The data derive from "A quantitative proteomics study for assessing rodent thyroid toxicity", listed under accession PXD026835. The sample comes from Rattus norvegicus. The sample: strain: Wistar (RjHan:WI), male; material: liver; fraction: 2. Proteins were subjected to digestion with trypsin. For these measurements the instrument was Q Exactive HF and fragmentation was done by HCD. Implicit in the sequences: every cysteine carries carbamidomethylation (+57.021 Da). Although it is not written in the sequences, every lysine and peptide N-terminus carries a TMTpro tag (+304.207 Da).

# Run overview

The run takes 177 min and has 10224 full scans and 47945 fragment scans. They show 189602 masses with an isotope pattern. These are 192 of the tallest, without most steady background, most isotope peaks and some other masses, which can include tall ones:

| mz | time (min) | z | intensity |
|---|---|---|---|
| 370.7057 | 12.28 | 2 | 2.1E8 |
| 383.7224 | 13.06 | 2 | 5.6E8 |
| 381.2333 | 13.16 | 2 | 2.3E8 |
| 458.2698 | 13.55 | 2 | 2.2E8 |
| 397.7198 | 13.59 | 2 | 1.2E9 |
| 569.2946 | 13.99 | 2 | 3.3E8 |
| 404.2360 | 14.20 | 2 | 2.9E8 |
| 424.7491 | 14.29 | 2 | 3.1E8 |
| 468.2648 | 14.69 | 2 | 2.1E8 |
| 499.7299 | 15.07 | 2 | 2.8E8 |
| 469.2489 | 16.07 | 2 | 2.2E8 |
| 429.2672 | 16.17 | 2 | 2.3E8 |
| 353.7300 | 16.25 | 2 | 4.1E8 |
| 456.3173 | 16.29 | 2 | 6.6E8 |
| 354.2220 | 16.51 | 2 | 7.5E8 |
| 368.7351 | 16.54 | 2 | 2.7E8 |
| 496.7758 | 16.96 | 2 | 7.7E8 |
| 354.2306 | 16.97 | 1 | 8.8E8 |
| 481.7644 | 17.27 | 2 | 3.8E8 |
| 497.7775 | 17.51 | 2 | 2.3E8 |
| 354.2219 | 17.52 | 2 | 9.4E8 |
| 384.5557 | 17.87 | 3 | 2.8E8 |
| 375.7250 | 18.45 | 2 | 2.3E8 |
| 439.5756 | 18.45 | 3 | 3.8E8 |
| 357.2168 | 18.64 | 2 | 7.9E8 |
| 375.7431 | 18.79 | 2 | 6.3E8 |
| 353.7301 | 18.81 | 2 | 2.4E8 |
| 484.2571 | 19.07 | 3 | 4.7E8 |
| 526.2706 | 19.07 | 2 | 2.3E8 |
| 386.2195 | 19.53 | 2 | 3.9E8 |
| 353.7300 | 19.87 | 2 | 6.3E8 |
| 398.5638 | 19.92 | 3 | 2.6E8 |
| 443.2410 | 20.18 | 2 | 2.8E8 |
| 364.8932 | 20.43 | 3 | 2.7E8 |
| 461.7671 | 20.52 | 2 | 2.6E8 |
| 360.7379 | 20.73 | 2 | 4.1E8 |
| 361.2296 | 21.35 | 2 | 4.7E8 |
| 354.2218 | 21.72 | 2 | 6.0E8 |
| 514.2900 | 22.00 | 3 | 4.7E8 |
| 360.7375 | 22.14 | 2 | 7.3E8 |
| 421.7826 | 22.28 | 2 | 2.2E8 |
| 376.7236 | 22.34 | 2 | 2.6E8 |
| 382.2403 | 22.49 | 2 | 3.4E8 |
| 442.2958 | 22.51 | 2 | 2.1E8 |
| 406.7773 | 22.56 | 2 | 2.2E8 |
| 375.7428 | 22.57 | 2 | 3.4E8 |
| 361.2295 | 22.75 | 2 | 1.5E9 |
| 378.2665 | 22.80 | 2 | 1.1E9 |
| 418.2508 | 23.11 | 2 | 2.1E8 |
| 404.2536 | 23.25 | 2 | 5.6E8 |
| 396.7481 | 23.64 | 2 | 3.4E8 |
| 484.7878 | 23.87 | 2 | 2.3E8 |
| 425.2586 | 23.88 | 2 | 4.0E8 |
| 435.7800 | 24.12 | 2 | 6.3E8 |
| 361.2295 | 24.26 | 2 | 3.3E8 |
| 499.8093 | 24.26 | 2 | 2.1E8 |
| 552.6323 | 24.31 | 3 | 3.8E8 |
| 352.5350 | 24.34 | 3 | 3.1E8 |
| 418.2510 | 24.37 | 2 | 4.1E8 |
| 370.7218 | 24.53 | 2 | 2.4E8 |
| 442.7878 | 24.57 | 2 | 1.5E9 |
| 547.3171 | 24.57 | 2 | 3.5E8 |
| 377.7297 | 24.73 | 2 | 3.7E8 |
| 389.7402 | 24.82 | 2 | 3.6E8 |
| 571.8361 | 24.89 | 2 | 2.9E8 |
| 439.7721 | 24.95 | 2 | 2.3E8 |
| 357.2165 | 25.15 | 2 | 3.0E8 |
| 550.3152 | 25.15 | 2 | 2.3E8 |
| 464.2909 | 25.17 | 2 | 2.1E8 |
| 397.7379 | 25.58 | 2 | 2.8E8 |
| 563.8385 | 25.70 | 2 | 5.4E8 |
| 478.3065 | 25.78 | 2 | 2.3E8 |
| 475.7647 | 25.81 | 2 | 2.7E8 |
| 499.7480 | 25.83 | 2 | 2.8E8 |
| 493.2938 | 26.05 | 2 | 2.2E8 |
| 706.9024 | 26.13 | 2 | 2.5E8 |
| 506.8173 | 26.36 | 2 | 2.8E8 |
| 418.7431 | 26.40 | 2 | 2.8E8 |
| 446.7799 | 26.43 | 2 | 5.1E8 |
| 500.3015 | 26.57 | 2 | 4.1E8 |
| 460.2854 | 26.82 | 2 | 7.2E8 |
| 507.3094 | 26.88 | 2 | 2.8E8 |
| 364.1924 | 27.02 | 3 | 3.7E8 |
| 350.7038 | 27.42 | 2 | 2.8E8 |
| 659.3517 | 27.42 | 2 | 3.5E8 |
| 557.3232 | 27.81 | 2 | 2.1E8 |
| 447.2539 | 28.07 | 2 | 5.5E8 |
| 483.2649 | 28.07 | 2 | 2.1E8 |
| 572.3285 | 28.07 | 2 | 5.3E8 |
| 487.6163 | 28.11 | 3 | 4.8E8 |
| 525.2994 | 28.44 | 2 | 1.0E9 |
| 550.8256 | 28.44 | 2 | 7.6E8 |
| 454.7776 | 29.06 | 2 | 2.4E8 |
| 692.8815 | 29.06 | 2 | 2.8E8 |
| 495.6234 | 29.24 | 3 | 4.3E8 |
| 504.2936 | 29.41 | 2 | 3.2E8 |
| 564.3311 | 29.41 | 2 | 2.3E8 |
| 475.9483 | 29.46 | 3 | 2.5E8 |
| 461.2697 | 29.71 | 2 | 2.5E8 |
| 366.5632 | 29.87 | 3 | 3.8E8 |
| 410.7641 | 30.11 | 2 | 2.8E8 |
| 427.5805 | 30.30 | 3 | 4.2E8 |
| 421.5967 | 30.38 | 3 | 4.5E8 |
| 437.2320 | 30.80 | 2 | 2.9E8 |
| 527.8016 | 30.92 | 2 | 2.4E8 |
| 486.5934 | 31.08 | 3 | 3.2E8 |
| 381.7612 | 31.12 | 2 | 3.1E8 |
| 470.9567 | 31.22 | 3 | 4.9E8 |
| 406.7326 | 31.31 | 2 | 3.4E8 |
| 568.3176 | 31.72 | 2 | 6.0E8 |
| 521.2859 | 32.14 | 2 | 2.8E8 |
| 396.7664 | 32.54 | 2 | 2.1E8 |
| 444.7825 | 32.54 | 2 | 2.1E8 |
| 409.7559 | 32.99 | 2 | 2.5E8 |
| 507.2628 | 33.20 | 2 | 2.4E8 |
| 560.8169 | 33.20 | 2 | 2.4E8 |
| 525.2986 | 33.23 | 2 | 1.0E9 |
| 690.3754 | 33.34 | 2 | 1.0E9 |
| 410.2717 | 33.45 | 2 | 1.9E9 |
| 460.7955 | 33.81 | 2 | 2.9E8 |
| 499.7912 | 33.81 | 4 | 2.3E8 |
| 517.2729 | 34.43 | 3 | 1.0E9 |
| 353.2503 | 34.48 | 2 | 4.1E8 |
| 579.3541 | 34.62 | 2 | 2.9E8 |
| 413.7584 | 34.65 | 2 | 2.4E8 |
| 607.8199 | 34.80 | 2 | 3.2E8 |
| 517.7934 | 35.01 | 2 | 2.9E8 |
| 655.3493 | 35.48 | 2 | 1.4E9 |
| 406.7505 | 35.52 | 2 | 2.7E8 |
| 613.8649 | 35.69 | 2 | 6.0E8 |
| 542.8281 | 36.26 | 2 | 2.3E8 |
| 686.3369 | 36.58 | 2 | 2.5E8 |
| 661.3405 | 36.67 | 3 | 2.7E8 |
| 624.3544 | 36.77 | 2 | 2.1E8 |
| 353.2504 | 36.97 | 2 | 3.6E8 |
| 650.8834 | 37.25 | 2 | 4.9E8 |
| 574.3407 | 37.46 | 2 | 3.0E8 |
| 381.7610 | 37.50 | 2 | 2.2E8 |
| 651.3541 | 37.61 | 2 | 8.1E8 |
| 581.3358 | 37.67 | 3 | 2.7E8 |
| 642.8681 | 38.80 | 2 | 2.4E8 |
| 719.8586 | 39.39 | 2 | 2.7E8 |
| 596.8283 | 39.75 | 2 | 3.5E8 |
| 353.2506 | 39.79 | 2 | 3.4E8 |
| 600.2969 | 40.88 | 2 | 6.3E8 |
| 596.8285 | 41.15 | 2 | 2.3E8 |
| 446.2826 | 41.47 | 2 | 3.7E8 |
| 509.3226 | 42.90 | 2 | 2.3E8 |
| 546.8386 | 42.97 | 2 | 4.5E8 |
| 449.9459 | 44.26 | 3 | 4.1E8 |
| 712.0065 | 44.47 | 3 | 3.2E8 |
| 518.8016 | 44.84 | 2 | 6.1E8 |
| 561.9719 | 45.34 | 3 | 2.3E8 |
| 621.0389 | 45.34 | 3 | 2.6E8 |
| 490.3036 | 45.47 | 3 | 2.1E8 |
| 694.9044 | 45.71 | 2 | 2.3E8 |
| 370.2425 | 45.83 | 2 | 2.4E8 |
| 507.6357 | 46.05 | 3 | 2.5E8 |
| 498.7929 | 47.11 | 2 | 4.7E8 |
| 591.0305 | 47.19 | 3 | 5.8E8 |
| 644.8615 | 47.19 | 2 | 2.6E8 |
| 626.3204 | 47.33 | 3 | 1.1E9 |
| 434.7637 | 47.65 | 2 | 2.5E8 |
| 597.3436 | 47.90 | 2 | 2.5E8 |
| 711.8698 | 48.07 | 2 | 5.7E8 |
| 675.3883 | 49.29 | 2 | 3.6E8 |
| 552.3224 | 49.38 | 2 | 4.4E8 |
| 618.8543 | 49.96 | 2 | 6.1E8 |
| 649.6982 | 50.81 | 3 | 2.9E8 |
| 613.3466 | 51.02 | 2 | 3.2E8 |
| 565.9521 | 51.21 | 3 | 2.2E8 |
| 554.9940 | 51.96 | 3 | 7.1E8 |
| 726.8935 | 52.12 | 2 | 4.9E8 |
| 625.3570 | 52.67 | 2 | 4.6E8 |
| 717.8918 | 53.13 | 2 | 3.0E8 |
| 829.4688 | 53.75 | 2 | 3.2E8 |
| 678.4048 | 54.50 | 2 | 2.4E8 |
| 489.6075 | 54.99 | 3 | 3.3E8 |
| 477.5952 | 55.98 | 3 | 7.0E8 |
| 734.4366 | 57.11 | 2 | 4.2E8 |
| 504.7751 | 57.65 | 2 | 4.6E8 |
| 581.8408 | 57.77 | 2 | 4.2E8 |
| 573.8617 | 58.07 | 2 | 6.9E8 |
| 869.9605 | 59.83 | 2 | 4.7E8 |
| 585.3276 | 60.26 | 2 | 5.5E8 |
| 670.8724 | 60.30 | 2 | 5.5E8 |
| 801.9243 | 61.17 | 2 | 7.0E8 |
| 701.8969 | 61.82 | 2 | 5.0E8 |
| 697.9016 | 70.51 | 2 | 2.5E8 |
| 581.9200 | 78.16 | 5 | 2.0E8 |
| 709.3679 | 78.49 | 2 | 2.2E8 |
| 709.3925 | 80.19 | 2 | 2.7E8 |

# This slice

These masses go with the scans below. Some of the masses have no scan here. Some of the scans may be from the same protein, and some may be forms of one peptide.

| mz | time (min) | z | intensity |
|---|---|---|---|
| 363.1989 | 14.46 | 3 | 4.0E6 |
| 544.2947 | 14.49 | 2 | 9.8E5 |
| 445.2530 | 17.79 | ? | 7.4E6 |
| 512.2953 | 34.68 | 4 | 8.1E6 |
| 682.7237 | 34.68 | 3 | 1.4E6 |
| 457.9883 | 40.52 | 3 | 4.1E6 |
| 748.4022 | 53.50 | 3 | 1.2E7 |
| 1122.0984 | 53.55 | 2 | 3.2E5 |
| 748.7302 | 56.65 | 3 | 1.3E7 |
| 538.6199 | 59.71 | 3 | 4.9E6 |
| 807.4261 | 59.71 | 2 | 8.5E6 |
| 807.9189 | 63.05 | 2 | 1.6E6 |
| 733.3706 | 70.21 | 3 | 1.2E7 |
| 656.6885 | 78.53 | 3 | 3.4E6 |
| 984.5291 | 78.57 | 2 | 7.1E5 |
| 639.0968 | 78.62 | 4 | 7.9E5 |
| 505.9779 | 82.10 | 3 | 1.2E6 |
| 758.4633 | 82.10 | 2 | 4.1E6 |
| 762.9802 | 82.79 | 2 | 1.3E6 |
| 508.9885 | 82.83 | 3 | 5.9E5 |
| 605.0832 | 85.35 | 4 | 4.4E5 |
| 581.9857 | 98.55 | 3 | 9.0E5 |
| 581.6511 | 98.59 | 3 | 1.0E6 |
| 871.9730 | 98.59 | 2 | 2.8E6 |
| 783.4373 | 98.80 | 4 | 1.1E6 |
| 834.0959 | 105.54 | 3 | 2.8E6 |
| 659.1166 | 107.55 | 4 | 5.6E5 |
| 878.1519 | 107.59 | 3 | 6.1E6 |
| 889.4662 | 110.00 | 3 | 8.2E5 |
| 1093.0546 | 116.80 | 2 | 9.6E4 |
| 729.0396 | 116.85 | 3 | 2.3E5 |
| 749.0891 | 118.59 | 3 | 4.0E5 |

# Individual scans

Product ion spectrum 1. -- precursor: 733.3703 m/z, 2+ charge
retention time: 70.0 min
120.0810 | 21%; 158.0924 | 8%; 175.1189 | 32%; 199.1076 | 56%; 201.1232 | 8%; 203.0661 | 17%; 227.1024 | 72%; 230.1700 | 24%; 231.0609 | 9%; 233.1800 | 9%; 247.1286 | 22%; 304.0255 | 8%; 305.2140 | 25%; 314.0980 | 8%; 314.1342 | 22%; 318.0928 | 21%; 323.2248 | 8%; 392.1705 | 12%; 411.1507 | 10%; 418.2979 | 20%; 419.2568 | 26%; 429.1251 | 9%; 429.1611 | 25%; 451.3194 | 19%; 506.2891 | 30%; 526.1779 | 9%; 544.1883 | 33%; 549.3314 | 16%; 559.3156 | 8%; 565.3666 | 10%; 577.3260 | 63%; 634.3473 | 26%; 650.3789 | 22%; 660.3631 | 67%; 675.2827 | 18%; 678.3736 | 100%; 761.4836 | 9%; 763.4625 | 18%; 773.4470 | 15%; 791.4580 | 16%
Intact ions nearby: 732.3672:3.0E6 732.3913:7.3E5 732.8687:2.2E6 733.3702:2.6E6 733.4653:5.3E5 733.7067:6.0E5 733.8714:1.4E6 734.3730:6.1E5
Candidates, best first: {"NSATIPESDDL": 0.99}
From: Histidine ammonia-lyase (Hal, P21213)
Peak labels: b4 = 678.3736, internal PE = 227.1024, b4-H2O = 660.3631, b3 = 577.3260, internal PE-CO = 199.1076, internal PESDD = 544.1883, b2 = 506.2891, b1 = 419.2568, internal PESD = 429.1611, intact tag = 305.2140, internal PES = 314.1342, y2 = 247.1286, a4 = 650.3789, internal SDD = 318.0928, a5 = 763.4625, y6 = 675.2827, internal SD = 203.0661, a3 = 549.3314, b5 = 791.4580, b5-H2O = 773.4470, internal DD = 231.0609, b3-H2O = 559.3156

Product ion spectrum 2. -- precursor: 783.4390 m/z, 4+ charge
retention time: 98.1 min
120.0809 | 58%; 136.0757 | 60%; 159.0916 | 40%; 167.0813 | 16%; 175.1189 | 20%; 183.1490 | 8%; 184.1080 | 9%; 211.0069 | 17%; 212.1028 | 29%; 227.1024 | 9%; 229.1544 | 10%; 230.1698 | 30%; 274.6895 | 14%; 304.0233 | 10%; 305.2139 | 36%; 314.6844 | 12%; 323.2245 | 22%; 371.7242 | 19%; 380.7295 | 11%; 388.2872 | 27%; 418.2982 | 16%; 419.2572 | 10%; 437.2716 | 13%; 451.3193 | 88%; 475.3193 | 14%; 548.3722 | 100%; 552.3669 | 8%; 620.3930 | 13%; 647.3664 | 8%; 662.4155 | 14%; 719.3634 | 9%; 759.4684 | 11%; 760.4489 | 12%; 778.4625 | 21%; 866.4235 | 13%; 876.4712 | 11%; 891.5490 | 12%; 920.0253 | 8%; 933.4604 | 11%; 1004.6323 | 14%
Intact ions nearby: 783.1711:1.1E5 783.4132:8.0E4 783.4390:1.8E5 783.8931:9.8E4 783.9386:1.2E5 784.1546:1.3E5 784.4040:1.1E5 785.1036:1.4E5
Candidates, best first: {"GITTTILIYGLHHNPSYWPNPK": 0.90}
From: Cytochrome P450 4A14 (Cyp4a14, P20817)
Peak labels: y2 = 548.3722, y1 = 451.3193, Imm-Y = 136.0757, Imm-W = 159.0916, intact tag = 305.2139, internal NP = 212.1028, b5 = 778.4625, y4-NH3++ = 371.7242, y2++ = 274.6895, b7 = 1004.6323, y3 = 662.4155, b2 = 475.3193, b5-H2O = 760.4489, b6 = 891.5490, y4 = 759.4684, internal NP-CO = 184.1080, b14++ = 920.0253

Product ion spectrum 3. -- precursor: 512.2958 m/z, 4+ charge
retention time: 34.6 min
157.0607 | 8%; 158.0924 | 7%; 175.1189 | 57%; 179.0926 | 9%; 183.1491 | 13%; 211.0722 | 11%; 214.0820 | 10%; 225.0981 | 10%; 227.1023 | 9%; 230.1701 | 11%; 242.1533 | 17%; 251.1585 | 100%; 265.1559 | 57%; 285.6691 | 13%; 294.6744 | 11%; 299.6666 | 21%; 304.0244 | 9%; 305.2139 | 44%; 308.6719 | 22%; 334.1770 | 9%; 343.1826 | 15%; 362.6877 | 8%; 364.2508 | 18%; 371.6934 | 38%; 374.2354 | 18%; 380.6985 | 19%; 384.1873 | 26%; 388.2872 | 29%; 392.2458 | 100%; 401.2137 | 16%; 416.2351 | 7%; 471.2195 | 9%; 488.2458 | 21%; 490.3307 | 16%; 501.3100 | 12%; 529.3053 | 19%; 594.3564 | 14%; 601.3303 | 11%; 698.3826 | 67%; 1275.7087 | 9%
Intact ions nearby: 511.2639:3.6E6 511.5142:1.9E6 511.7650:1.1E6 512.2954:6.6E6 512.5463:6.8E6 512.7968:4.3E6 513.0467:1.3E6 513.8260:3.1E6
Candidates, best first: {"SHSSGVGKPLSPER": 0.99}
From: Histidine ammonia-lyase (Hal, P21213)
Peak labels: b1 = 392.2458, y6 = 698.3826, y1 = 175.1189, b2++ = 265.1559, intact tag = 305.2139, b5-H2O++ = 371.6934, y3-NH3 = 384.1873, b3++ = 308.6719, b3-H2O++ = 299.6666, y4 = 488.2458, b2 = 529.3053, b5++ = 380.6985, a1 = 364.2508, y3 = 401.2137, internal GK = 490.3307, b4-H2O++ = 343.1826, y8++ = 594.3564, a2 = 501.3100, y5 = 601.3303, internal HS = 225.0981, y4-NH3 = 471.2195, internal PE = 227.1023, y1-NH3 = 158.0924

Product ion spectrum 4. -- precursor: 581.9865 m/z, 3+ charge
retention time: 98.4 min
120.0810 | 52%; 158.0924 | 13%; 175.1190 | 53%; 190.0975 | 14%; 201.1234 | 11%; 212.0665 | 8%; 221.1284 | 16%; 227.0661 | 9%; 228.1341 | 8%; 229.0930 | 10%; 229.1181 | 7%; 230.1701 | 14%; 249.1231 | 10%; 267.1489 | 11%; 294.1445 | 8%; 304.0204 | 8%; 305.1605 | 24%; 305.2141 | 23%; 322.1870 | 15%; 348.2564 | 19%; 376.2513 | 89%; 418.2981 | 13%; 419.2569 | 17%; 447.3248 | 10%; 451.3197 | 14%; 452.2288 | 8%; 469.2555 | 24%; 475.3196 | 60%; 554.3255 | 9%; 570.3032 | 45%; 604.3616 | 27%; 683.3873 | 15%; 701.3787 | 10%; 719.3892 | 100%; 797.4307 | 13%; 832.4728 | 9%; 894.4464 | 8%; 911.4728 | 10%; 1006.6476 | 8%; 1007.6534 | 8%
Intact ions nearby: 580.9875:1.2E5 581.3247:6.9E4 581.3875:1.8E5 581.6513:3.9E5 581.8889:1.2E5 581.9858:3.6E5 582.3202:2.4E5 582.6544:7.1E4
Candidates, best first: {"AVEDLNNLTFFR picked at isotope +1": 0.99}
From: Cytochrome P450 4A14 (Cyp4a14, P20817)
Peak labels: b4 = 719.3892, b1 = 376.2513, b2 = 475.3196, y1 = 175.1190, Imm-F = 120.0810, y4 = 570.3032, b3 = 604.3616, y2-NH3 = 305.1605, y3 = 469.2555, intact tag = 305.2141, a1 = 348.2564, internal TF-CO = 221.1284, y5 = 683.3873, y2 = 322.1870, y1-NH3 = 158.0924, y6 = 797.4307, internal VE-CO = 201.1234, y7 = 911.4728, internal TF = 249.1231, internal NN = 229.0930, b4-H2O = 701.3787, a2 = 447.3248, b5 = 832.4728, y3-NH3 = 452.2288, internal LN = 228.1341, y7-NH3 = 894.4464, internal VE = 229.1181

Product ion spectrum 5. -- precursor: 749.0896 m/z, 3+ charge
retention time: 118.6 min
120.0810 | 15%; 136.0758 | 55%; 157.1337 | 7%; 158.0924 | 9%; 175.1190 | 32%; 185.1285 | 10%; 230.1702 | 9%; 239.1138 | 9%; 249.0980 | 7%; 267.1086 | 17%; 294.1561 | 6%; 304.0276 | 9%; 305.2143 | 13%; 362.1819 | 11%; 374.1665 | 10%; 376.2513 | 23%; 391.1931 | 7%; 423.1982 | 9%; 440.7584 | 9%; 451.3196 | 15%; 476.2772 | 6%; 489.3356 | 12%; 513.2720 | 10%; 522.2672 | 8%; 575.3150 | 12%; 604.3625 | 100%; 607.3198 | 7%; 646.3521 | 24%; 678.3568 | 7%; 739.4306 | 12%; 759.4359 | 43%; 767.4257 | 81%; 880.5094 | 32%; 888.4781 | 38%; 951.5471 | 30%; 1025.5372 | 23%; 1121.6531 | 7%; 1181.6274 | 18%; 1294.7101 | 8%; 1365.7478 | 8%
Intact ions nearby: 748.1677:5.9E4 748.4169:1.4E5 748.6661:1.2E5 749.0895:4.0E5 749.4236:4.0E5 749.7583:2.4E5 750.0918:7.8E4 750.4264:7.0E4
Candidates, best first: {"ALDYLAIGVHELAAISER": 0.99}
From: Histidine ammonia-lyase (Hal, P21213)
Peak labels: b3 = 604.3625, b4 = 767.4257, Imm-Y = 136.0758, y7 = 759.4359, y8 = 888.4781, y1 = 175.1190, b5 = 880.5094, b6 = 951.5471, y6 = 646.3521, b1 = 376.2513, y9 = 1025.5372, y11 = 1181.6274, internal HE = 267.1086, intact tag = 305.2143, y5 = 575.3150, b2 = 489.3356, a4 = 739.4306, y9++ = 513.2720, y3-NH3 = 374.1665, internal LA = 185.1285, y1-NH3 = 158.0924, internal HE-CO = 239.1138, internal GVHE = 423.1982, y13 = 1365.7478, y12 = 1294.7101, internal LA-CO = 157.1337, y3 = 391.1931, internal HE-H2O = 249.0980, b8 = 1121.6531, internal GVH = 294.1561

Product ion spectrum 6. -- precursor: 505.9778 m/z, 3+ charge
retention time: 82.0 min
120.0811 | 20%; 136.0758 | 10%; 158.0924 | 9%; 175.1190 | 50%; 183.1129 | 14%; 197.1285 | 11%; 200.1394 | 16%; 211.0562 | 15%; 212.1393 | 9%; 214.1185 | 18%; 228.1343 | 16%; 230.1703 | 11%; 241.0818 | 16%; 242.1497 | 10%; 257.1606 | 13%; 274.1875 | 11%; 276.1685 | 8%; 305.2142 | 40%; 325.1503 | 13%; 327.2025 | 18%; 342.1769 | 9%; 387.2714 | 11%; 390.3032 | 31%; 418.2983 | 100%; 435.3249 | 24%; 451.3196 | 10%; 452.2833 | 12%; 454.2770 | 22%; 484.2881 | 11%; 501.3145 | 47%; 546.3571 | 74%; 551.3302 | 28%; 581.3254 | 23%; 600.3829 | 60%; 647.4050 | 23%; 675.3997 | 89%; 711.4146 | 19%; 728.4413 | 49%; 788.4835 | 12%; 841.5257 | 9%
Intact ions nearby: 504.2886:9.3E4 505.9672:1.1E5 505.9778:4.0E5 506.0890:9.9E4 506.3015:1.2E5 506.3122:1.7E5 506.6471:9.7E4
Candidates, best first: {"LQELQVNLVR": 0.99}
From: Histidine ammonia-lyase (Hal, P21213)
Peak labels: b1 = 418.2983, b3 = 675.3997, b2 = 546.3571, y5 = 600.3829, y1 = 175.1190, y6 = 728.4413, y4 = 501.3145, intact tag = 305.2142, a1 = 390.3032, a3 = 647.4050, y6-NH3 = 711.4146, internal VN = 214.1185, internal VNL = 327.2025, internal QV = 228.1343, internal QV-CO = 200.1394, y2-NH3 = 257.1606, b4 = 788.4835, y4-NH3 = 484.2881, y2 = 274.1875, y3 = 387.2714, internal LQ = 242.1497, y7 = 841.5257, y1-NH3 = 158.0924, internal QVN = 342.1769

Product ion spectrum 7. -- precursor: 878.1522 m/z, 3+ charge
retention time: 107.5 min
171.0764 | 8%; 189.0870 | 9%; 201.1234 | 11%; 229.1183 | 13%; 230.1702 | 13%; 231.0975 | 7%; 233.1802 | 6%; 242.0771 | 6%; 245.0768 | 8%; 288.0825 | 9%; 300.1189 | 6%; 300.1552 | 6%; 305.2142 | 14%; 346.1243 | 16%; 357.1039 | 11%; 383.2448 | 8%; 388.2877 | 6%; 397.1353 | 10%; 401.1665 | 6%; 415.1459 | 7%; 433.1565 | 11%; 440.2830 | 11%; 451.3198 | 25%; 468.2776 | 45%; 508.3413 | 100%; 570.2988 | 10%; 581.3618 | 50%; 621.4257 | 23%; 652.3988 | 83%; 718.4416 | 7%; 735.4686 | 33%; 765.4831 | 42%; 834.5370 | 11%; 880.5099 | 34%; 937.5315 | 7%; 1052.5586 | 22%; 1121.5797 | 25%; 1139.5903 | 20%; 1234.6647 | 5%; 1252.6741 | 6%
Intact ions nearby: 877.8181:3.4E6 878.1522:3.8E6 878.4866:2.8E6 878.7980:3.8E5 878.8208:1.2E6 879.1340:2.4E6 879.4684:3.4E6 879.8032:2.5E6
Candidates, best first: {"YIALDGDSLSTEDLVNLGK picked at isotope +1": 0.99}
From: Histidine ammonia-lyase (Hal, P21213)
Peak labels: y2 = 508.3413, b3 = 652.3988, b2 = 581.3618, b1 = 468.2776, b4 = 765.4831, b5 = 880.5099, y4 = 735.4686, y1 = 451.3198, b8-H2O = 1121.5797, y3 = 621.4257, b7 = 1052.5586, b8 = 1139.5903, internal TED = 346.1243, intact tag = 305.2142, internal LD = 229.1183, internal STED = 433.1565, a1 = 440.2830, internal SL = 201.1234, y5 = 834.5370, internal ST = 189.0870, internal DGD = 288.0825, internal ST-H2O = 171.0764, internal ED = 245.0768, y4-NH3 = 718.4416, internal TE = 231.0975, b6 = 937.5315, b9 = 1252.6741, internal ALD = 300.1552, internal LDGD = 401.1665, b9-H2O = 1234.6647

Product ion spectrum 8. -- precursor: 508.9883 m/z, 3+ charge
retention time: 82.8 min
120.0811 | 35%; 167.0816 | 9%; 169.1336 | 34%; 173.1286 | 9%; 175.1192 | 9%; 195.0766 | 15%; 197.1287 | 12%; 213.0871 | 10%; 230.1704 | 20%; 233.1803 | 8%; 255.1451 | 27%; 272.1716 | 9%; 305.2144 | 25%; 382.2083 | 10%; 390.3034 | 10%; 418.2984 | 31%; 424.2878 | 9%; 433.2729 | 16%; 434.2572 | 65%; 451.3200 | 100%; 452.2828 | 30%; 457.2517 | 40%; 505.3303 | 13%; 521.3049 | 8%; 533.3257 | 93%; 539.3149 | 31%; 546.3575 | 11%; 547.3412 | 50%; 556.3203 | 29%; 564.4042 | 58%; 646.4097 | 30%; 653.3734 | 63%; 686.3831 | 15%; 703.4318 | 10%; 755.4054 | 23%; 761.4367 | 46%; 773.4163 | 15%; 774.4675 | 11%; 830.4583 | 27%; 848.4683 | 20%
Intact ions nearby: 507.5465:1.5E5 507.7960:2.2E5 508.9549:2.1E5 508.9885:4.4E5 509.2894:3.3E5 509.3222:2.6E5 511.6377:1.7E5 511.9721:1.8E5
Candidates, best first: {"EVIDSIIK": 0.99}
From: Histidine ammonia-lyase (Hal, P21213)
Peak labels: y1 = 451.3200, b2 = 533.3257, b1 = 434.2572, y2 = 564.4042, b4 = 761.4367, b3 = 646.4097, b5-H2O = 830.4583, intact tag = 305.2144, b5 = 848.4683, a2 = 505.3303, y7++ = 546.3575

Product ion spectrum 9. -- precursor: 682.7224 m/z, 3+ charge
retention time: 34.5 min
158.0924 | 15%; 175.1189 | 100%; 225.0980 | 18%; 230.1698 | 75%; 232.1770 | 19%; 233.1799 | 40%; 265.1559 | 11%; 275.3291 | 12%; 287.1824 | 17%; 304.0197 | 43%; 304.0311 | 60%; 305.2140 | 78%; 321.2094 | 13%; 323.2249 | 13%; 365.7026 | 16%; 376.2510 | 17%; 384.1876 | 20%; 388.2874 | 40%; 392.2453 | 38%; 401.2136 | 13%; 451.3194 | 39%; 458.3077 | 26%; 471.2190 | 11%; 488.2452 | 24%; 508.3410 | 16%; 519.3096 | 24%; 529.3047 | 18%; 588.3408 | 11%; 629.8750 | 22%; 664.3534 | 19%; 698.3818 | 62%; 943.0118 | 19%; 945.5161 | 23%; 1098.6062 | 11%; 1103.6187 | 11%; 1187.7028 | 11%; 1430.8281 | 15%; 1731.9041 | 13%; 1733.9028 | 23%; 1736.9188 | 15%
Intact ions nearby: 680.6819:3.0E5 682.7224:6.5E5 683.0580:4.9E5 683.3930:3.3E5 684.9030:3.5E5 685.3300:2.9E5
The same neutral mass as scan 3, at another charge and at about the same time. Recurring here: scan 3's b1, b2, b2++, y1, y3, y4 and y6.
Candidates, best first: {"SHSSGVGKPLSPER": 0.99}
From: Histidine ammonia-lyase (Hal, P21213)
Peak labels: y1 = 175.1189, intact tag = 305.2140, y6 = 698.3818, b1 = 392.2453, y4 = 488.2452, y3-NH3 = 384.1876, b2 = 529.3047, y1-NH3 = 158.0924, y11 = 1430.8281, y3 = 401.2136, a3 = 588.3408, b2++ = 265.1559, y4-NH3 = 471.2190, y8 = 1187.7028

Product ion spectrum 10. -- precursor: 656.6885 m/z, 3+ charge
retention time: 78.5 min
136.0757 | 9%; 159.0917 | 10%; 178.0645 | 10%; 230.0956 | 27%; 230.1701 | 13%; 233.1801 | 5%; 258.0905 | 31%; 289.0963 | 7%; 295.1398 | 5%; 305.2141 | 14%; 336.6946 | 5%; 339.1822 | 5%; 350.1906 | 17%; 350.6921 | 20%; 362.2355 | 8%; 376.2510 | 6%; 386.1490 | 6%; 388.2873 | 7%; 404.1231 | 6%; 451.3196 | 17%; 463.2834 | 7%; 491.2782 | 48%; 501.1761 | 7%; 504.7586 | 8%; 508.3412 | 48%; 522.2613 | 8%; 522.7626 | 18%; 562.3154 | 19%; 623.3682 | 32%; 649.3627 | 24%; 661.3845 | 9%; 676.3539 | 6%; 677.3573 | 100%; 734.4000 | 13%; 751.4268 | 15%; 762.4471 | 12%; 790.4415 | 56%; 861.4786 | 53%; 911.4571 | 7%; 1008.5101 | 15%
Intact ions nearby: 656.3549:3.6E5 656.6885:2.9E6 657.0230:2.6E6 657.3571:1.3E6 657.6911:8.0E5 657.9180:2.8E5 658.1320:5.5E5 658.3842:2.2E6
Candidates, best first: {"GEWLAVPCQDGK": 0.99}
From: Histidine ammonia-lyase (Hal, P21213)
Peak labels: b3 = 677.3573, b4 = 790.4415, b5 = 861.4786, y2 = 508.3412, b2 = 491.2782, y3 = 623.3682, internal PC = 258.0905, internal PC-CO = 230.0956, a3 = 649.3627, y1 = 451.3196, y6 = 1008.5101, y4 = 751.4268, intact tag = 305.2141, y4-NH3 = 734.4000, a4 = 762.4471, Imm-W = 159.0917, b1 = 362.2355, y6++ = 504.7586, internal CQ = 289.0963, internal PCQD = 501.1761, a2 = 463.2834, y5 = 911.4571, internal CQD = 404.1231, internal PCQ = 386.1490

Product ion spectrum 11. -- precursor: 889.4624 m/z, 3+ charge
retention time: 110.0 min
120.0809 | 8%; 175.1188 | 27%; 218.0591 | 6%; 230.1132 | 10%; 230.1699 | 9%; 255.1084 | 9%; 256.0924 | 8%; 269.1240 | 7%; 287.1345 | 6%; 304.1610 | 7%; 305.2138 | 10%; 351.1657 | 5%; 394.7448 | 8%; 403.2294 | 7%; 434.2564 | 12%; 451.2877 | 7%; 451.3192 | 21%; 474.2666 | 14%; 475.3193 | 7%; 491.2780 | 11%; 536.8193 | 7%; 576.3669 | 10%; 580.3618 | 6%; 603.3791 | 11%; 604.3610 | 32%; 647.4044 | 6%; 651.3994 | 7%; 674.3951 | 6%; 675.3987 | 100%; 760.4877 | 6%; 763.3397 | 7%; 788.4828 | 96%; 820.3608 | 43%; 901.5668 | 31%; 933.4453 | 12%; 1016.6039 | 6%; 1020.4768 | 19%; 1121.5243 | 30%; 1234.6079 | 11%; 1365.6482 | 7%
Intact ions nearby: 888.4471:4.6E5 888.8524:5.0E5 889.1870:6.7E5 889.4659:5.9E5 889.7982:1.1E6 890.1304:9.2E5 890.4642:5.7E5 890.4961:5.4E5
Candidates, best first: {"EGLALINGTQMITSLGCEAVER": 0.99}
From: Histidine ammonia-lyase (Hal, P21213)
Peak labels: b4 = 675.3987, b5 = 788.4828, y7 = 820.3608, b3 = 604.3610, b6 = 901.5668, y10 = 1121.5243, y1 = 175.1188, y9 = 1020.4768, y4 = 474.2666, b1 = 434.2564, y8 = 933.4453, y11 = 1234.6079, b2 = 491.2780, a3 = 576.3669, intact tag = 305.2138, internal TQ = 230.1132, y2 = 304.1610, y6 = 763.3397, y12 = 1365.6482, y3 = 403.2294, a5 = 760.4877, internal GC = 218.0591, a4 = 647.4044, y2-NH3 = 287.1345

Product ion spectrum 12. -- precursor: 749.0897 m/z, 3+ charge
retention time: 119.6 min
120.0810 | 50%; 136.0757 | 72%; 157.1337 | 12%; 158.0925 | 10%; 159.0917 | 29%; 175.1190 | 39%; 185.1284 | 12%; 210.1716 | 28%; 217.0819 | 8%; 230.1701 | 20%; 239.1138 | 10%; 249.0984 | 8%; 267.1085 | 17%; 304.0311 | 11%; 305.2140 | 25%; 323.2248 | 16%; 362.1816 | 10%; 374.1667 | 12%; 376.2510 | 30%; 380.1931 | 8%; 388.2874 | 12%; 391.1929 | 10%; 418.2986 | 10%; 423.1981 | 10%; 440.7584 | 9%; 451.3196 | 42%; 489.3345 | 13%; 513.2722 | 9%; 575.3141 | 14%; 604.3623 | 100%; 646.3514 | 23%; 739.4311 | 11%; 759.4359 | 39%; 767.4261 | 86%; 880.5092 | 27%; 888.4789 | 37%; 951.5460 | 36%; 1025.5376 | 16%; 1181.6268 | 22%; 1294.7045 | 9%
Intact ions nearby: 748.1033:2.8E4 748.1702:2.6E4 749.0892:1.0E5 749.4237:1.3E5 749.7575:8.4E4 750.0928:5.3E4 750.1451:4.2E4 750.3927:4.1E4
The same precursor as scan 5. Shared peaks include scan 5's y5, y6, y7, y8, y9, y9++, y11 and y12.
Candidates, best first: {"ALDYLAIGVHELAAISER": 0.99}
From: Histidine ammonia-lyase (Hal, P21213)
Peak labels: b3 = 604.3623, b4 = 767.4261, Imm-Y = 136.0757, y1 = 175.1190, y7 = 759.4359, y8 = 888.4789, b6 = 951.5460, b1 = 376.2510, b5 = 880.5092, intact tag = 305.2140, y6 = 646.3514, y11 = 1181.6268, internal HE = 267.1085, y9 = 1025.5376, y5 = 575.3141, b2 = 489.3345, internal LA-CO = 157.1337, internal LA = 185.1284, y3-NH3 = 374.1667, a4 = 739.4311, y3 = 391.1929, internal GVHE = 423.1981, internal HE-CO = 239.1138, internal HEL-H2O = 362.1816, y1-NH3 = 158.0925, y9++ = 513.2722, y12 = 1294.7045, internal HE-H2O = 249.0984, internal HEL = 380.1931, internal SE = 217.0819

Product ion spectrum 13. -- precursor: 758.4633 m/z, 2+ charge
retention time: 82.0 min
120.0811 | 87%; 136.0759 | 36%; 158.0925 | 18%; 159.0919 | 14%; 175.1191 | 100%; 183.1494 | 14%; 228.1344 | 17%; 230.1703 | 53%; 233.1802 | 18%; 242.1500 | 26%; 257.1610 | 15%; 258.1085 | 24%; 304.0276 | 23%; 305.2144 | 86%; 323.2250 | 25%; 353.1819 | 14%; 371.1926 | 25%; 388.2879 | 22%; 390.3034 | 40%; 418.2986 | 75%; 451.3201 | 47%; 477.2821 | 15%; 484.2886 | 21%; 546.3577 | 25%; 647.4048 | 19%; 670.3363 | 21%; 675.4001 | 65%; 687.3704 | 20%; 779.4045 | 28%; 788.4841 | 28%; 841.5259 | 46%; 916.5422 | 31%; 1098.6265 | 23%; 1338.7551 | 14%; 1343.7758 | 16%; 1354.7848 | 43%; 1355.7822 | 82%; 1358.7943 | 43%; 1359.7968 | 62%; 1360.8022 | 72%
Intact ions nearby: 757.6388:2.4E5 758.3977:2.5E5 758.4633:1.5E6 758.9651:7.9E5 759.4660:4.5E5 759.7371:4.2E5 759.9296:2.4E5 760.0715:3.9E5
The same neutral mass as scan 6, in a different charge state and at about the same time. Shared peaks include scan 6's b1, b2, b3, b4, y1 and y7.
Candidates, best first: {"LQELQVNLVR": 0.99}
From: Histidine ammonia-lyase (Hal, P21213)
Peak labels: y1 = 175.1191, intact tag = 305.2144, b1 = 418.2986, b3 = 675.4001, y7 = 841.5259, a1 = 390.3034, b5 = 916.5422, b4 = 788.4841, internal QEL = 371.1926, b2 = 546.3577, y9 = 1098.6265, y4-NH3 = 484.2886, a3 = 647.4048, y1-NH3 = 158.0925, y2-NH3 = 257.1610, internal QEL-H2O = 353.1819

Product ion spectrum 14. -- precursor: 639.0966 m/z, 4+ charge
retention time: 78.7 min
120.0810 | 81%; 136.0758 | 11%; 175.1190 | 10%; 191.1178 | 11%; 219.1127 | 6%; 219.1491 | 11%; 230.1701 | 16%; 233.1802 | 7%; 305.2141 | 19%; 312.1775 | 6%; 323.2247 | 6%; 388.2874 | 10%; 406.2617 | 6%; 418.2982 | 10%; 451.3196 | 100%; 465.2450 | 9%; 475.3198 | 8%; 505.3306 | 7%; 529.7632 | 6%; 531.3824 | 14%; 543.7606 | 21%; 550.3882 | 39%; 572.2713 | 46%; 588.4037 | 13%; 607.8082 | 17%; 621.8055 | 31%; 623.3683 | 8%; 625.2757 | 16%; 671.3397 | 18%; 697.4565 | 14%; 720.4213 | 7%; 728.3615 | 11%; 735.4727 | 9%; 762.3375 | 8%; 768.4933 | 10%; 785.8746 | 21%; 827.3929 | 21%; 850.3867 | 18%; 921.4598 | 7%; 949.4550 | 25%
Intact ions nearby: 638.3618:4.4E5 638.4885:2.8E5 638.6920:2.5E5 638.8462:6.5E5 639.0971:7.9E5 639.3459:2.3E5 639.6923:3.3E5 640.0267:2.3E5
Candidates, best first: {"CCPQVHGVVNDTIAFVK picked at isotope +1": 0.99}
From: Histidine ammonia-lyase (Hal, P21213)
Peak labels: y1 = 451.3196, Imm-F = 120.0810, b7++ = 572.2713, y2 = 550.3882, b8++ = 621.8055, b5 = 949.4550, b6++ = 543.7606, b12-H2O++ = 827.3929, b11++ = 785.8746, intact tag = 305.2141, b9++ = 671.3397, b4 = 850.3867, b2 = 625.2757, y3 = 697.4565, internal AF-CO = 191.1178, b10++ = 728.3615, y4 = 768.4933, b1 = 465.2450, a5 = 921.4598, internal AF = 219.1127

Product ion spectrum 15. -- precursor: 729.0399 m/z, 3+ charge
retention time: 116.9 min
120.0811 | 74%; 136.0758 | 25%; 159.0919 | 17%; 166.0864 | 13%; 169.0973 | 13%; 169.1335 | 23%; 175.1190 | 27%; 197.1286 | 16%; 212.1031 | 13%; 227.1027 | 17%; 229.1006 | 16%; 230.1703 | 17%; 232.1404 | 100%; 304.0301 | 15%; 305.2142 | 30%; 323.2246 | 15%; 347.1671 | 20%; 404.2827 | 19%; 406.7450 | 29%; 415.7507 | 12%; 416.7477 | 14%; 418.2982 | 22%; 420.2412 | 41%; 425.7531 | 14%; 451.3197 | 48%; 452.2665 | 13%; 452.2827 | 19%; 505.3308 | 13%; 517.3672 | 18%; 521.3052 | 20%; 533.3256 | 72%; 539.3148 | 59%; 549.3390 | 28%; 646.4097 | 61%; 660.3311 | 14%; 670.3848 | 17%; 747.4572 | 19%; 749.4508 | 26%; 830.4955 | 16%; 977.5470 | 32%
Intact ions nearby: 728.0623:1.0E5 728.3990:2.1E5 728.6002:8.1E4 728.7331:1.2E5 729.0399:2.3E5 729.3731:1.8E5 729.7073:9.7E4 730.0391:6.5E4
Candidates, best first: {"DIITTELNSATDNPMVF": 0.90}
From: Histidine ammonia-lyase (Hal, P21213)
Peak labels: Imm-F = 120.0811, b2 = 533.3256, b3 = 646.4097, b1 = 420.2412, b6 = 977.5470, intact tag = 305.2142, b4 = 747.4572, b5-H2O = 830.4955, a2 = 505.3308, y1 = 166.0864

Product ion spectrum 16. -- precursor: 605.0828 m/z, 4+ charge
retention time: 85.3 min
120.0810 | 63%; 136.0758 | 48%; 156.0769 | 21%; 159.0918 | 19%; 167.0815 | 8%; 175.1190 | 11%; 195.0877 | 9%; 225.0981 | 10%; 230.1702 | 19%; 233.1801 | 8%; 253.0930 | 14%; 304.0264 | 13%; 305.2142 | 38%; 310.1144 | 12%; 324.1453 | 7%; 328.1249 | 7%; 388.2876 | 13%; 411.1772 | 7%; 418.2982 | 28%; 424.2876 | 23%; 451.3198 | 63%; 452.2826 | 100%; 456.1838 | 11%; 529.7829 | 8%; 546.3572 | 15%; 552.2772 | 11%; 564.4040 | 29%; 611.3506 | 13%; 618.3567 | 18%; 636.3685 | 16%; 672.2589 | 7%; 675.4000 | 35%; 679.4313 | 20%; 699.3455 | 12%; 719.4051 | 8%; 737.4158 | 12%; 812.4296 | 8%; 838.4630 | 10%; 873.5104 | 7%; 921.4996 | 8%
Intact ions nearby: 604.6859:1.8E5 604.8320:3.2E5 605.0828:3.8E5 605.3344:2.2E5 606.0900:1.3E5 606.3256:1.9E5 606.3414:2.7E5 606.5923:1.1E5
Candidates, best first: {"FPSTPSHWLWGHDLK picked at isotope +1": 0.99}
From: Cytochrome P450 4A14 (Cyp4a14, P20817)
Peak labels: b1 = 452.2826, y1 = 451.3198, Imm-F = 120.0810, intact tag = 305.2142, y2 = 564.4040, a1 = 424.2876, y3 = 679.4313, Imm-W = 159.0918, b3-H2O = 618.3567, b3 = 636.3685, internal HD = 253.0930, b4 = 737.4158, internal GHD = 310.1144, internal SH = 225.0981, internal GH = 195.0877, b4-H2O = 719.4051, b6 = 921.4996, b7++ = 529.7829, internal SHW = 411.1772, internal HW = 324.1453, y5 = 873.5104

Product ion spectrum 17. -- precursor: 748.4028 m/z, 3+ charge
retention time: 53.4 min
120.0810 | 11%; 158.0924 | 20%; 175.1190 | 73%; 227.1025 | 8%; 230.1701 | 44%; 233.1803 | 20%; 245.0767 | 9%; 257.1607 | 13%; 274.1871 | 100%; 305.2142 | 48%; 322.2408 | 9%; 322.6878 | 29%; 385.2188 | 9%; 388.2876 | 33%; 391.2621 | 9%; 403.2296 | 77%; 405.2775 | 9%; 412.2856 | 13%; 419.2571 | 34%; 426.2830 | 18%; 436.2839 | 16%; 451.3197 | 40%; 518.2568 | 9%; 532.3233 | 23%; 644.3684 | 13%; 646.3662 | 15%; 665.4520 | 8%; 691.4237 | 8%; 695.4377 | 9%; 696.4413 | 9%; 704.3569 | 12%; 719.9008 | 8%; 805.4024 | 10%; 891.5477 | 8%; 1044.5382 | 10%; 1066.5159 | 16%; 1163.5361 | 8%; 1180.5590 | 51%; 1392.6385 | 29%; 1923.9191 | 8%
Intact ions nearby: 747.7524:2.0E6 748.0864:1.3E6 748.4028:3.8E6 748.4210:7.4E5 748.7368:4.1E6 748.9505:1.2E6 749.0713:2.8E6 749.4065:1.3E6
Candidates, best first: {"NKPDNGGFTSVDEVR": 0.99}
From: Histidine ammonia-lyase (Hal, P21213)
Peak labels: y2 = 274.1871, y3 = 403.2296, y1 = 175.1190, y11 = 1180.5590, intact tag = 305.2142, b1 = 419.2571, y13 = 1392.6385, b4++ = 532.3233, y1-NH3 = 158.0924, b2++ = 426.2830, y10 = 1066.5159, b7++ = 646.3662, y2-NH3 = 257.1607, y6 = 704.3569, Imm-F = 120.0810, y7 = 805.4024, y3-H2O = 385.2188, internal DE = 245.0767, a1 = 391.2621, y4 = 518.2568, y11-NH3 = 1163.5361, b8++ = 719.9008

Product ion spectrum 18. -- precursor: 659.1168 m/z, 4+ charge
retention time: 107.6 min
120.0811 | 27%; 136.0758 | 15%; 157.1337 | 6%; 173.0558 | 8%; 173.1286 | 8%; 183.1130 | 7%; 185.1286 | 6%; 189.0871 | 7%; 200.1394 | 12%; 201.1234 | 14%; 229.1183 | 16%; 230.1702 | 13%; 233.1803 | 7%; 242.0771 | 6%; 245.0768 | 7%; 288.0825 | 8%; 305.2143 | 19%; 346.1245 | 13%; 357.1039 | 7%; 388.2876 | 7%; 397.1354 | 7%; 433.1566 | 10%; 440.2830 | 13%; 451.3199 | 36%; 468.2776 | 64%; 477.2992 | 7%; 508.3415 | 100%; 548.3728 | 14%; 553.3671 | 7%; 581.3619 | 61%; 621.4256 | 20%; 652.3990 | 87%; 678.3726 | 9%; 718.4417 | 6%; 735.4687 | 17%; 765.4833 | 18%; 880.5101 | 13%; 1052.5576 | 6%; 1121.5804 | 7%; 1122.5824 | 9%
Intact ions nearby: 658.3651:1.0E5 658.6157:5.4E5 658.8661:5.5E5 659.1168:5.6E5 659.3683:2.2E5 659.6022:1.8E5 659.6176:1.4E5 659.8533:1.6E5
Candidates, best first: {"YIALDGDSLSTEDLVNLGK picked at isotope +2": 0.99}
From: Histidine ammonia-lyase (Hal, P21213)
Peak labels: y2 = 508.3415, b3 = 652.3990, b1 = 468.2776, b2 = 581.3619, y1 = 451.3199, y3 = 621.4256, intact tag = 305.2143, b4 = 765.4833, y4 = 735.4687, internal LD = 229.1183, Imm-Y = 136.0758, internal SL = 201.1234, a1 = 440.2830, b5 = 880.5101, internal TED = 346.1245, internal STED = 433.1566, b8-H2O iso1 = 1122.5824, internal DGD = 288.0825, internal DG = 173.0558, internal SL-CO = 173.1286, internal ED = 245.0768, internal SL-H2O = 183.1130, internal ST = 189.0871, a2 = 553.3671, b8-H2O = 1121.5804, y4-NH3 = 718.4417, internal IA-CO = 157.1337, internal IA = 185.1286, b7 = 1052.5576

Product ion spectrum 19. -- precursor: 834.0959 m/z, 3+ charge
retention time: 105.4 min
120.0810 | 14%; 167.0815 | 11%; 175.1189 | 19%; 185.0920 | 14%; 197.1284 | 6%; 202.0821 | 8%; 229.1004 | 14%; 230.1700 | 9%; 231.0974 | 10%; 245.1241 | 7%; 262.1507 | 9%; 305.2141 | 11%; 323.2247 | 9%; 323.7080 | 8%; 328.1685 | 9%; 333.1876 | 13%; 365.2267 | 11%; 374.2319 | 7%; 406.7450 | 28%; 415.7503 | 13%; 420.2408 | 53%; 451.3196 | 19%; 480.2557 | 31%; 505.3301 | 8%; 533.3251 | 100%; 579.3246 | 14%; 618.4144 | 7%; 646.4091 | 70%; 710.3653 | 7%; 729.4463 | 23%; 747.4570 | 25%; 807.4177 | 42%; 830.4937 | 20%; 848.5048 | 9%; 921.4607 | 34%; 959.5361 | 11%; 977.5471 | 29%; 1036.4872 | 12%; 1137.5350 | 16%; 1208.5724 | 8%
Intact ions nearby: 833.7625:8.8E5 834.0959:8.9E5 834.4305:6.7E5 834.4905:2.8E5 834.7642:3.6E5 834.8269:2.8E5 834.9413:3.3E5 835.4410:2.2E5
Candidates, best first: {"DIITTELNSATDNPMVFASR picked at isotope +1": 0.98}
From: Histidine ammonia-lyase (Hal, P21213)
Peak labels: b2 = 533.3251, b3 = 646.4091, b1 = 420.2408, y7 = 807.4177, y8 = 921.4607, y4 = 480.2557, b6 = 977.5471, b4 = 747.4570, b4-H2O = 729.4463, b5-H2O = 830.4937, y1 = 175.1189, y10 = 1137.5350, Imm-F = 120.0810, y5 = 579.3246, internal PM = 229.1004, y3 = 333.1876, y9 = 1036.4872, intact tag = 305.2141, b6-H2O = 959.5361, internal TE = 231.0974, b5 = 848.5048, y2 = 262.1507, internal PMV = 328.1685, internal NS = 202.0821, a2 = 505.3301, y11 = 1208.5724, a3 = 618.4144, y6 = 710.3653, y2-NH3 = 245.1241

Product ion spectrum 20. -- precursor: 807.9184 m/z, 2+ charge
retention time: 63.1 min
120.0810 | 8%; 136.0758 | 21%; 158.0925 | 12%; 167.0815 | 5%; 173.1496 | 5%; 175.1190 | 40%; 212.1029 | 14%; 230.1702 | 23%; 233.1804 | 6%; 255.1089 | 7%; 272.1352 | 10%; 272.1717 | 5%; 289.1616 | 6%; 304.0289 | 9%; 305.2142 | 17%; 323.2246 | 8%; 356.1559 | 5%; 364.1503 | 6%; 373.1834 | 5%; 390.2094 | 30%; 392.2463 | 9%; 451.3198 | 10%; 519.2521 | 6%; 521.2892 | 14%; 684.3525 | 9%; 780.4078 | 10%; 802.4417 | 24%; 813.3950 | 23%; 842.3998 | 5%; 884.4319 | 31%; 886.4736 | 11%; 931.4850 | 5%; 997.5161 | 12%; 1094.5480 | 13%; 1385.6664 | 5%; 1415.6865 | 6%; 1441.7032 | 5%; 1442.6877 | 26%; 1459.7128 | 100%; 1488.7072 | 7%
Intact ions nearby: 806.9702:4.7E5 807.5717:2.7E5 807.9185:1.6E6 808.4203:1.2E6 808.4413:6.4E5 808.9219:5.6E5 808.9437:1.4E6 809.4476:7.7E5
Candidates, best first: {"SQ(+0.98)YEALVETNR": 0.99}
Peak labels: y1 = 175.1190, b5 = 884.4319, y3 = 390.2094, y7 = 802.4417, b4 = 813.3950, Imm-Y = 136.0758, intact tag = 305.2142, b2 = 521.2892, y9 = 1094.5480, y1-NH3 = 158.0925, b6 = 997.5161, y2-NH3 = 272.1352, b1 = 392.2463, b3 = 684.3525, y2 = 289.1616, internal YEA = 364.1503, y4 = 519.2521, y3-NH3 = 373.1834, y8 = 931.4850

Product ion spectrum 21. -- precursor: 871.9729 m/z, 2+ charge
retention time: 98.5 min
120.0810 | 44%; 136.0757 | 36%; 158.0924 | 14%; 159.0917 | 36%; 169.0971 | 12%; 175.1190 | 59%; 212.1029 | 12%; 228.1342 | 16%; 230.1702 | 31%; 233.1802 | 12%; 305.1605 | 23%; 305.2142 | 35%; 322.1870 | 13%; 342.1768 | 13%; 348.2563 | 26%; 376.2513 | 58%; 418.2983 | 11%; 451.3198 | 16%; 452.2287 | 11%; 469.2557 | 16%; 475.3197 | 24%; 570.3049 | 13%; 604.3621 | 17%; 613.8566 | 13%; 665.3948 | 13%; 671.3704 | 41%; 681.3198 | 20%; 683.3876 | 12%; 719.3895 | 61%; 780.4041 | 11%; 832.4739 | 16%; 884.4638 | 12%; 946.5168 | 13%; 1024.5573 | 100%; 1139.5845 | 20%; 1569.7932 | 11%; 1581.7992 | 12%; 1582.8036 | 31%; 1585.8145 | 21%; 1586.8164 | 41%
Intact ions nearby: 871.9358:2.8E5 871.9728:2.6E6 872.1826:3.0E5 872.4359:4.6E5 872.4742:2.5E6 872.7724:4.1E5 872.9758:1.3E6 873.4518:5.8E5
Candidates, best first: {"AVEDLNNLTFFR": 0.99}
From: Cytochrome P450 4A14 (Cyp4a14, P20817)
Peak labels: y8 = 1024.5573, b4 = 719.3895, y1 = 175.1190, b1 = 376.2513, Imm-F = 120.0810, intact tag = 305.2142, a1 = 348.2563, b2 = 475.3197, y2-NH3 = 305.1605, y9 = 1139.5845, b3 = 604.3621, b5 = 832.4739, internal LN = 228.1342, y3 = 469.2557, y1-NH3 = 158.0924, internal LNN = 342.1768, y4 = 570.3049, b6 = 946.5168, y2 = 322.1870, y5 = 683.3876, y3-NH3 = 452.2287, y6-NH3 = 780.4041

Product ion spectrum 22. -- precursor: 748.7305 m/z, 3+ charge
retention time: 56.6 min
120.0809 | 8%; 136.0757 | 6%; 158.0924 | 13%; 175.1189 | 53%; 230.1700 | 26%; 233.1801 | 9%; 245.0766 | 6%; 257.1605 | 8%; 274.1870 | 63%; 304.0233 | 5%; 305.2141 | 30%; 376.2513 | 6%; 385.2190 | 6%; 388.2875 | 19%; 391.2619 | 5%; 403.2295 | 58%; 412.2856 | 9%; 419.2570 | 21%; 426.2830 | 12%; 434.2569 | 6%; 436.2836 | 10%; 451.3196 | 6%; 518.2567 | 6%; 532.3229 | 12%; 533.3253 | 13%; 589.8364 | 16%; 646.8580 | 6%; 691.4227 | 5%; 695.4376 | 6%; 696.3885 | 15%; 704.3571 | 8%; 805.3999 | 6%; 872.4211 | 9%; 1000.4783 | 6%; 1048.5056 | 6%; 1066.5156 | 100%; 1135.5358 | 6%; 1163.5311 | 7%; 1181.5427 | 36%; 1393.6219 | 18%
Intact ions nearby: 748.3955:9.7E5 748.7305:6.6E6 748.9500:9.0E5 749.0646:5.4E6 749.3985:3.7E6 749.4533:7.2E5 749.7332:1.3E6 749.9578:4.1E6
Compared with scan 17, the neutral mass is about 0.98 Da heavier. Shared peaks include that scan's b4++, y1, y2, y3, y4, y6, y7 and y10. Shifted by that mass, divided by the ion's charge: scan 17's b7++ to 646.8580, y11 to 1181.5427, y13 to 1393.6219.
Candidates, best first: {"NKPDN(+0.98)GGFTSVDEVR": 0.99}
From: Histidine ammonia-lyase (Hal, P21213)
Peak labels: y10 = 1066.5156, y2 = 274.1870, y3 = 403.2295, y1 = 175.1189, y11 = 1181.5427, intact tag = 305.2141, b1 = 419.2570, y13 = 1393.6219, b5++ = 589.8364, y1-NH3 = 158.0924, b4++ = 532.3229, b2++ = 426.2830, y6 = 704.3571, y2-NH3 = 257.1605, Imm-F = 120.0809, y11-H2O = 1163.5311, y4 = 518.2567, y10-H2O = 1048.5056, y3-H2O = 385.2190, b7++ = 646.8580, internal DE = 245.0766, y7 = 805.3999, a1 = 391.2619

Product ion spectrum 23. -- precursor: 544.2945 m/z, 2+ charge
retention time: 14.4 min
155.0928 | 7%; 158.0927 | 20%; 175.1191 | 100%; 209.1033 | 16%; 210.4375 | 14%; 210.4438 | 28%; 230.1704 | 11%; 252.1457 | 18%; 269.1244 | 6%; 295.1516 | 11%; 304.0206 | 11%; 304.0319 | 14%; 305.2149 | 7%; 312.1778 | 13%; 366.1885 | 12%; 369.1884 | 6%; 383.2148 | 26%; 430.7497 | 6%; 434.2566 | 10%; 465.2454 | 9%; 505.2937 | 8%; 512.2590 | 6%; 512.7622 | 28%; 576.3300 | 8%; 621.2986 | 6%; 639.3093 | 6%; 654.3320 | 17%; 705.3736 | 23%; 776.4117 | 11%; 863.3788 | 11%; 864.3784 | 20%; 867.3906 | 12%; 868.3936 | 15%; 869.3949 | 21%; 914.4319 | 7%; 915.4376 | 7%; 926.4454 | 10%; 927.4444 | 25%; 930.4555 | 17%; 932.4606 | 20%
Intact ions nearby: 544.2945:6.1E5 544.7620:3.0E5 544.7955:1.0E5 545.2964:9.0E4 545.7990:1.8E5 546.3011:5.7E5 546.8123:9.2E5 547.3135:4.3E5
Candidates, best first: {"EAAEAHR": 0.99}
From: Methionine aminopeptidase 2 (Metap2, P38062)
Peak labels: y1 = 175.1191, y3 = 383.2148, b4 = 705.3736, y1-NH3 = 158.0927, y6 = 654.3320, internal AH = 209.1033, y2 = 312.1778, y3-NH3 = 366.1885, b5 = 776.4117, y2-NH3 = 295.1516, b1 = 434.2566, b3 = 576.3300, b2 = 505.2937, intact tag = 305.2149, y4 = 512.2590

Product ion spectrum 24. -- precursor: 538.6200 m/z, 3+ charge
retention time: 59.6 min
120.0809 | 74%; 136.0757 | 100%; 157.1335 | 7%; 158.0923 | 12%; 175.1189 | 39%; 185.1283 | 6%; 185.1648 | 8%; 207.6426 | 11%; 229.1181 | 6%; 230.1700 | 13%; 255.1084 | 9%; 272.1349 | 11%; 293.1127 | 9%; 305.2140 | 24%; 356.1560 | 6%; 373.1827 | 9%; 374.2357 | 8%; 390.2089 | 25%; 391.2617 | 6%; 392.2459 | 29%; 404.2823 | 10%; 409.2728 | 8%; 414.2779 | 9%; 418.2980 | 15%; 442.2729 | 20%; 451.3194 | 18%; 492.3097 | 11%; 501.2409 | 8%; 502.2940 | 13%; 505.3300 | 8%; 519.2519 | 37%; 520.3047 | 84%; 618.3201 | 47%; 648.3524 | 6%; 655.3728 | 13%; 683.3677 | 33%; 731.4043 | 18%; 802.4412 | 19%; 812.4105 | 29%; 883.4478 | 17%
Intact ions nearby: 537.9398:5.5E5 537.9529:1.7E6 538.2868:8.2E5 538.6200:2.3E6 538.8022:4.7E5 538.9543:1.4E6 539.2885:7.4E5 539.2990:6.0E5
Against scan 20, the neutral mass is about 0.98 Da lighter. The peaks in common include that scan's b1, y1, y3, y4 and y7. Moved by the same mass: scan 20's b2 to 520.3047, b3 to 683.3677, b4 to 812.4105, b5 to 883.4478.
Candidates, best first: {"SQYEALVETNR": 0.99}
Peak labels: Imm-Y = 136.0757, b2 = 520.3047, y5 = 618.3201, y1 = 175.1189, y4 = 519.2519, b3 = 683.3677, b1 = 392.2459, b4 = 812.4105, y3 = 390.2089, intact tag = 305.2140, y7 = 802.4412, y6 = 731.4043, b5 = 883.4478, a3 = 655.3728, b2-H2O = 502.2940, y1-NH3 = 158.0923, a2 = 492.3097, y2-NH3 = 272.1349, y3-NH3 = 373.1827, internal YE = 293.1127, y4-H2O = 501.2409, internal AL-CO = 157.1335, internal VE = 229.1181, internal AL = 185.1283

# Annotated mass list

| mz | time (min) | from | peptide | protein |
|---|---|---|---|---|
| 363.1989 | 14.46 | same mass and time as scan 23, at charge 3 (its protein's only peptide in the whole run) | EAAEAHR | Metap2 (rests on one peptide) |
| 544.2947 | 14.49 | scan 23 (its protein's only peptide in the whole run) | EAAEAHR | Metap2 (rests on one peptide) |
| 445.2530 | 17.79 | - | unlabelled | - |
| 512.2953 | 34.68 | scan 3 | SHSSGVGKPLSPER | Hal |
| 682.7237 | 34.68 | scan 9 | SHSSGVGKPLSPER | Hal |
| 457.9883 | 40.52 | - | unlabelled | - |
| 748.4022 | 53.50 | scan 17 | NKPDNGGFTSVDEVR | Hal |
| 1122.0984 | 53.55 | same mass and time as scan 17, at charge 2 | NKPDNGGFTSVDEVR | Hal |
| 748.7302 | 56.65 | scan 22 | NKPDN(+0.98)GGFTSVDEVR | Hal |
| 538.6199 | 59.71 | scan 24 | SQYEALVETNR | - |
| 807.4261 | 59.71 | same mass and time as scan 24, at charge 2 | SQYEALVETNR | - |
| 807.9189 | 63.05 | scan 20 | SQ(+0.98)YEALVETNR | - |
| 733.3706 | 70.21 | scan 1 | NSATIPESDDL | Hal |
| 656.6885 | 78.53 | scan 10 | GEWLAVPCQDGK | Hal |
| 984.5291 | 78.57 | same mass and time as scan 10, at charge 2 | GEWLAVPCQDGK | Hal |
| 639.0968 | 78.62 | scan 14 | CCPQVHGVVNDTIAFVK picked at isotope +1 | Hal |
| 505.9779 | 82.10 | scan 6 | LQELQVNLVR | Hal |
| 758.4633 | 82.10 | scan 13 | LQELQVNLVR | Hal |
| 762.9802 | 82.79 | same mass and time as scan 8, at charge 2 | EVIDSIIK | Hal |
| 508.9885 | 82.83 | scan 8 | EVIDSIIK | Hal |
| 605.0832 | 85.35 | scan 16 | FPSTPSHWLWGHDLK picked at isotope +1 | Cyp4a14 |
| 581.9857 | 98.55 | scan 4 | AVEDLNNLTFFR picked at isotope +1 | Cyp4a14 |
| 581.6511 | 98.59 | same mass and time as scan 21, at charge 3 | AVEDLNNLTFFR | Cyp4a14 |
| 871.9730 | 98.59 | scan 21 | AVEDLNNLTFFR | Cyp4a14 |
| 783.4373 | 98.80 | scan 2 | GITTTILIYGLHHNPSYWPNPK | Cyp4a14 |
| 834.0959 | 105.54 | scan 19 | DIITTELNSATDNPMVFASR picked at isotope +1 | Hal |
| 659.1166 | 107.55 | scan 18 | YIALDGDSLSTEDLVNLGK picked at isotope +2 | Hal |
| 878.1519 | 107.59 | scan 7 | YIALDGDSLSTEDLVNLGK picked at isotope +1 | Hal |
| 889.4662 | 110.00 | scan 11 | EGLALINGTQMITSLGCEAVER | Hal |
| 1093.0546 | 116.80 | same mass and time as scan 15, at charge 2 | DIITTELNSATDNPMVF | Hal |
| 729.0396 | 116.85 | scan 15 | DIITTELNSATDNPMVF | Hal |
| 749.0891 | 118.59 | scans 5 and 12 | ALDYLAIGVHELAAISER | Hal |

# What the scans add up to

- Scans 1, 3, 5, 6, 7, 8, 9, 10, 11, 12, 13, 14, 15, 17, 18, 19 and 22: 12 peptides of Histidine ammonia-lyase (Hal, P21213). These scans cover residues 10-21, 38-52, 113-131, 151-158, 183-206, 301-322, 399-435, 452-469 and 647-657 of its 657 residues.
- Scans 2, 4, 16 and 21: 3 peptides of Cytochrome P450 4A14 (Cyp4a14, P20817). These scans cover residues 51-65, 217-228 and 405-426 of its 507 residues.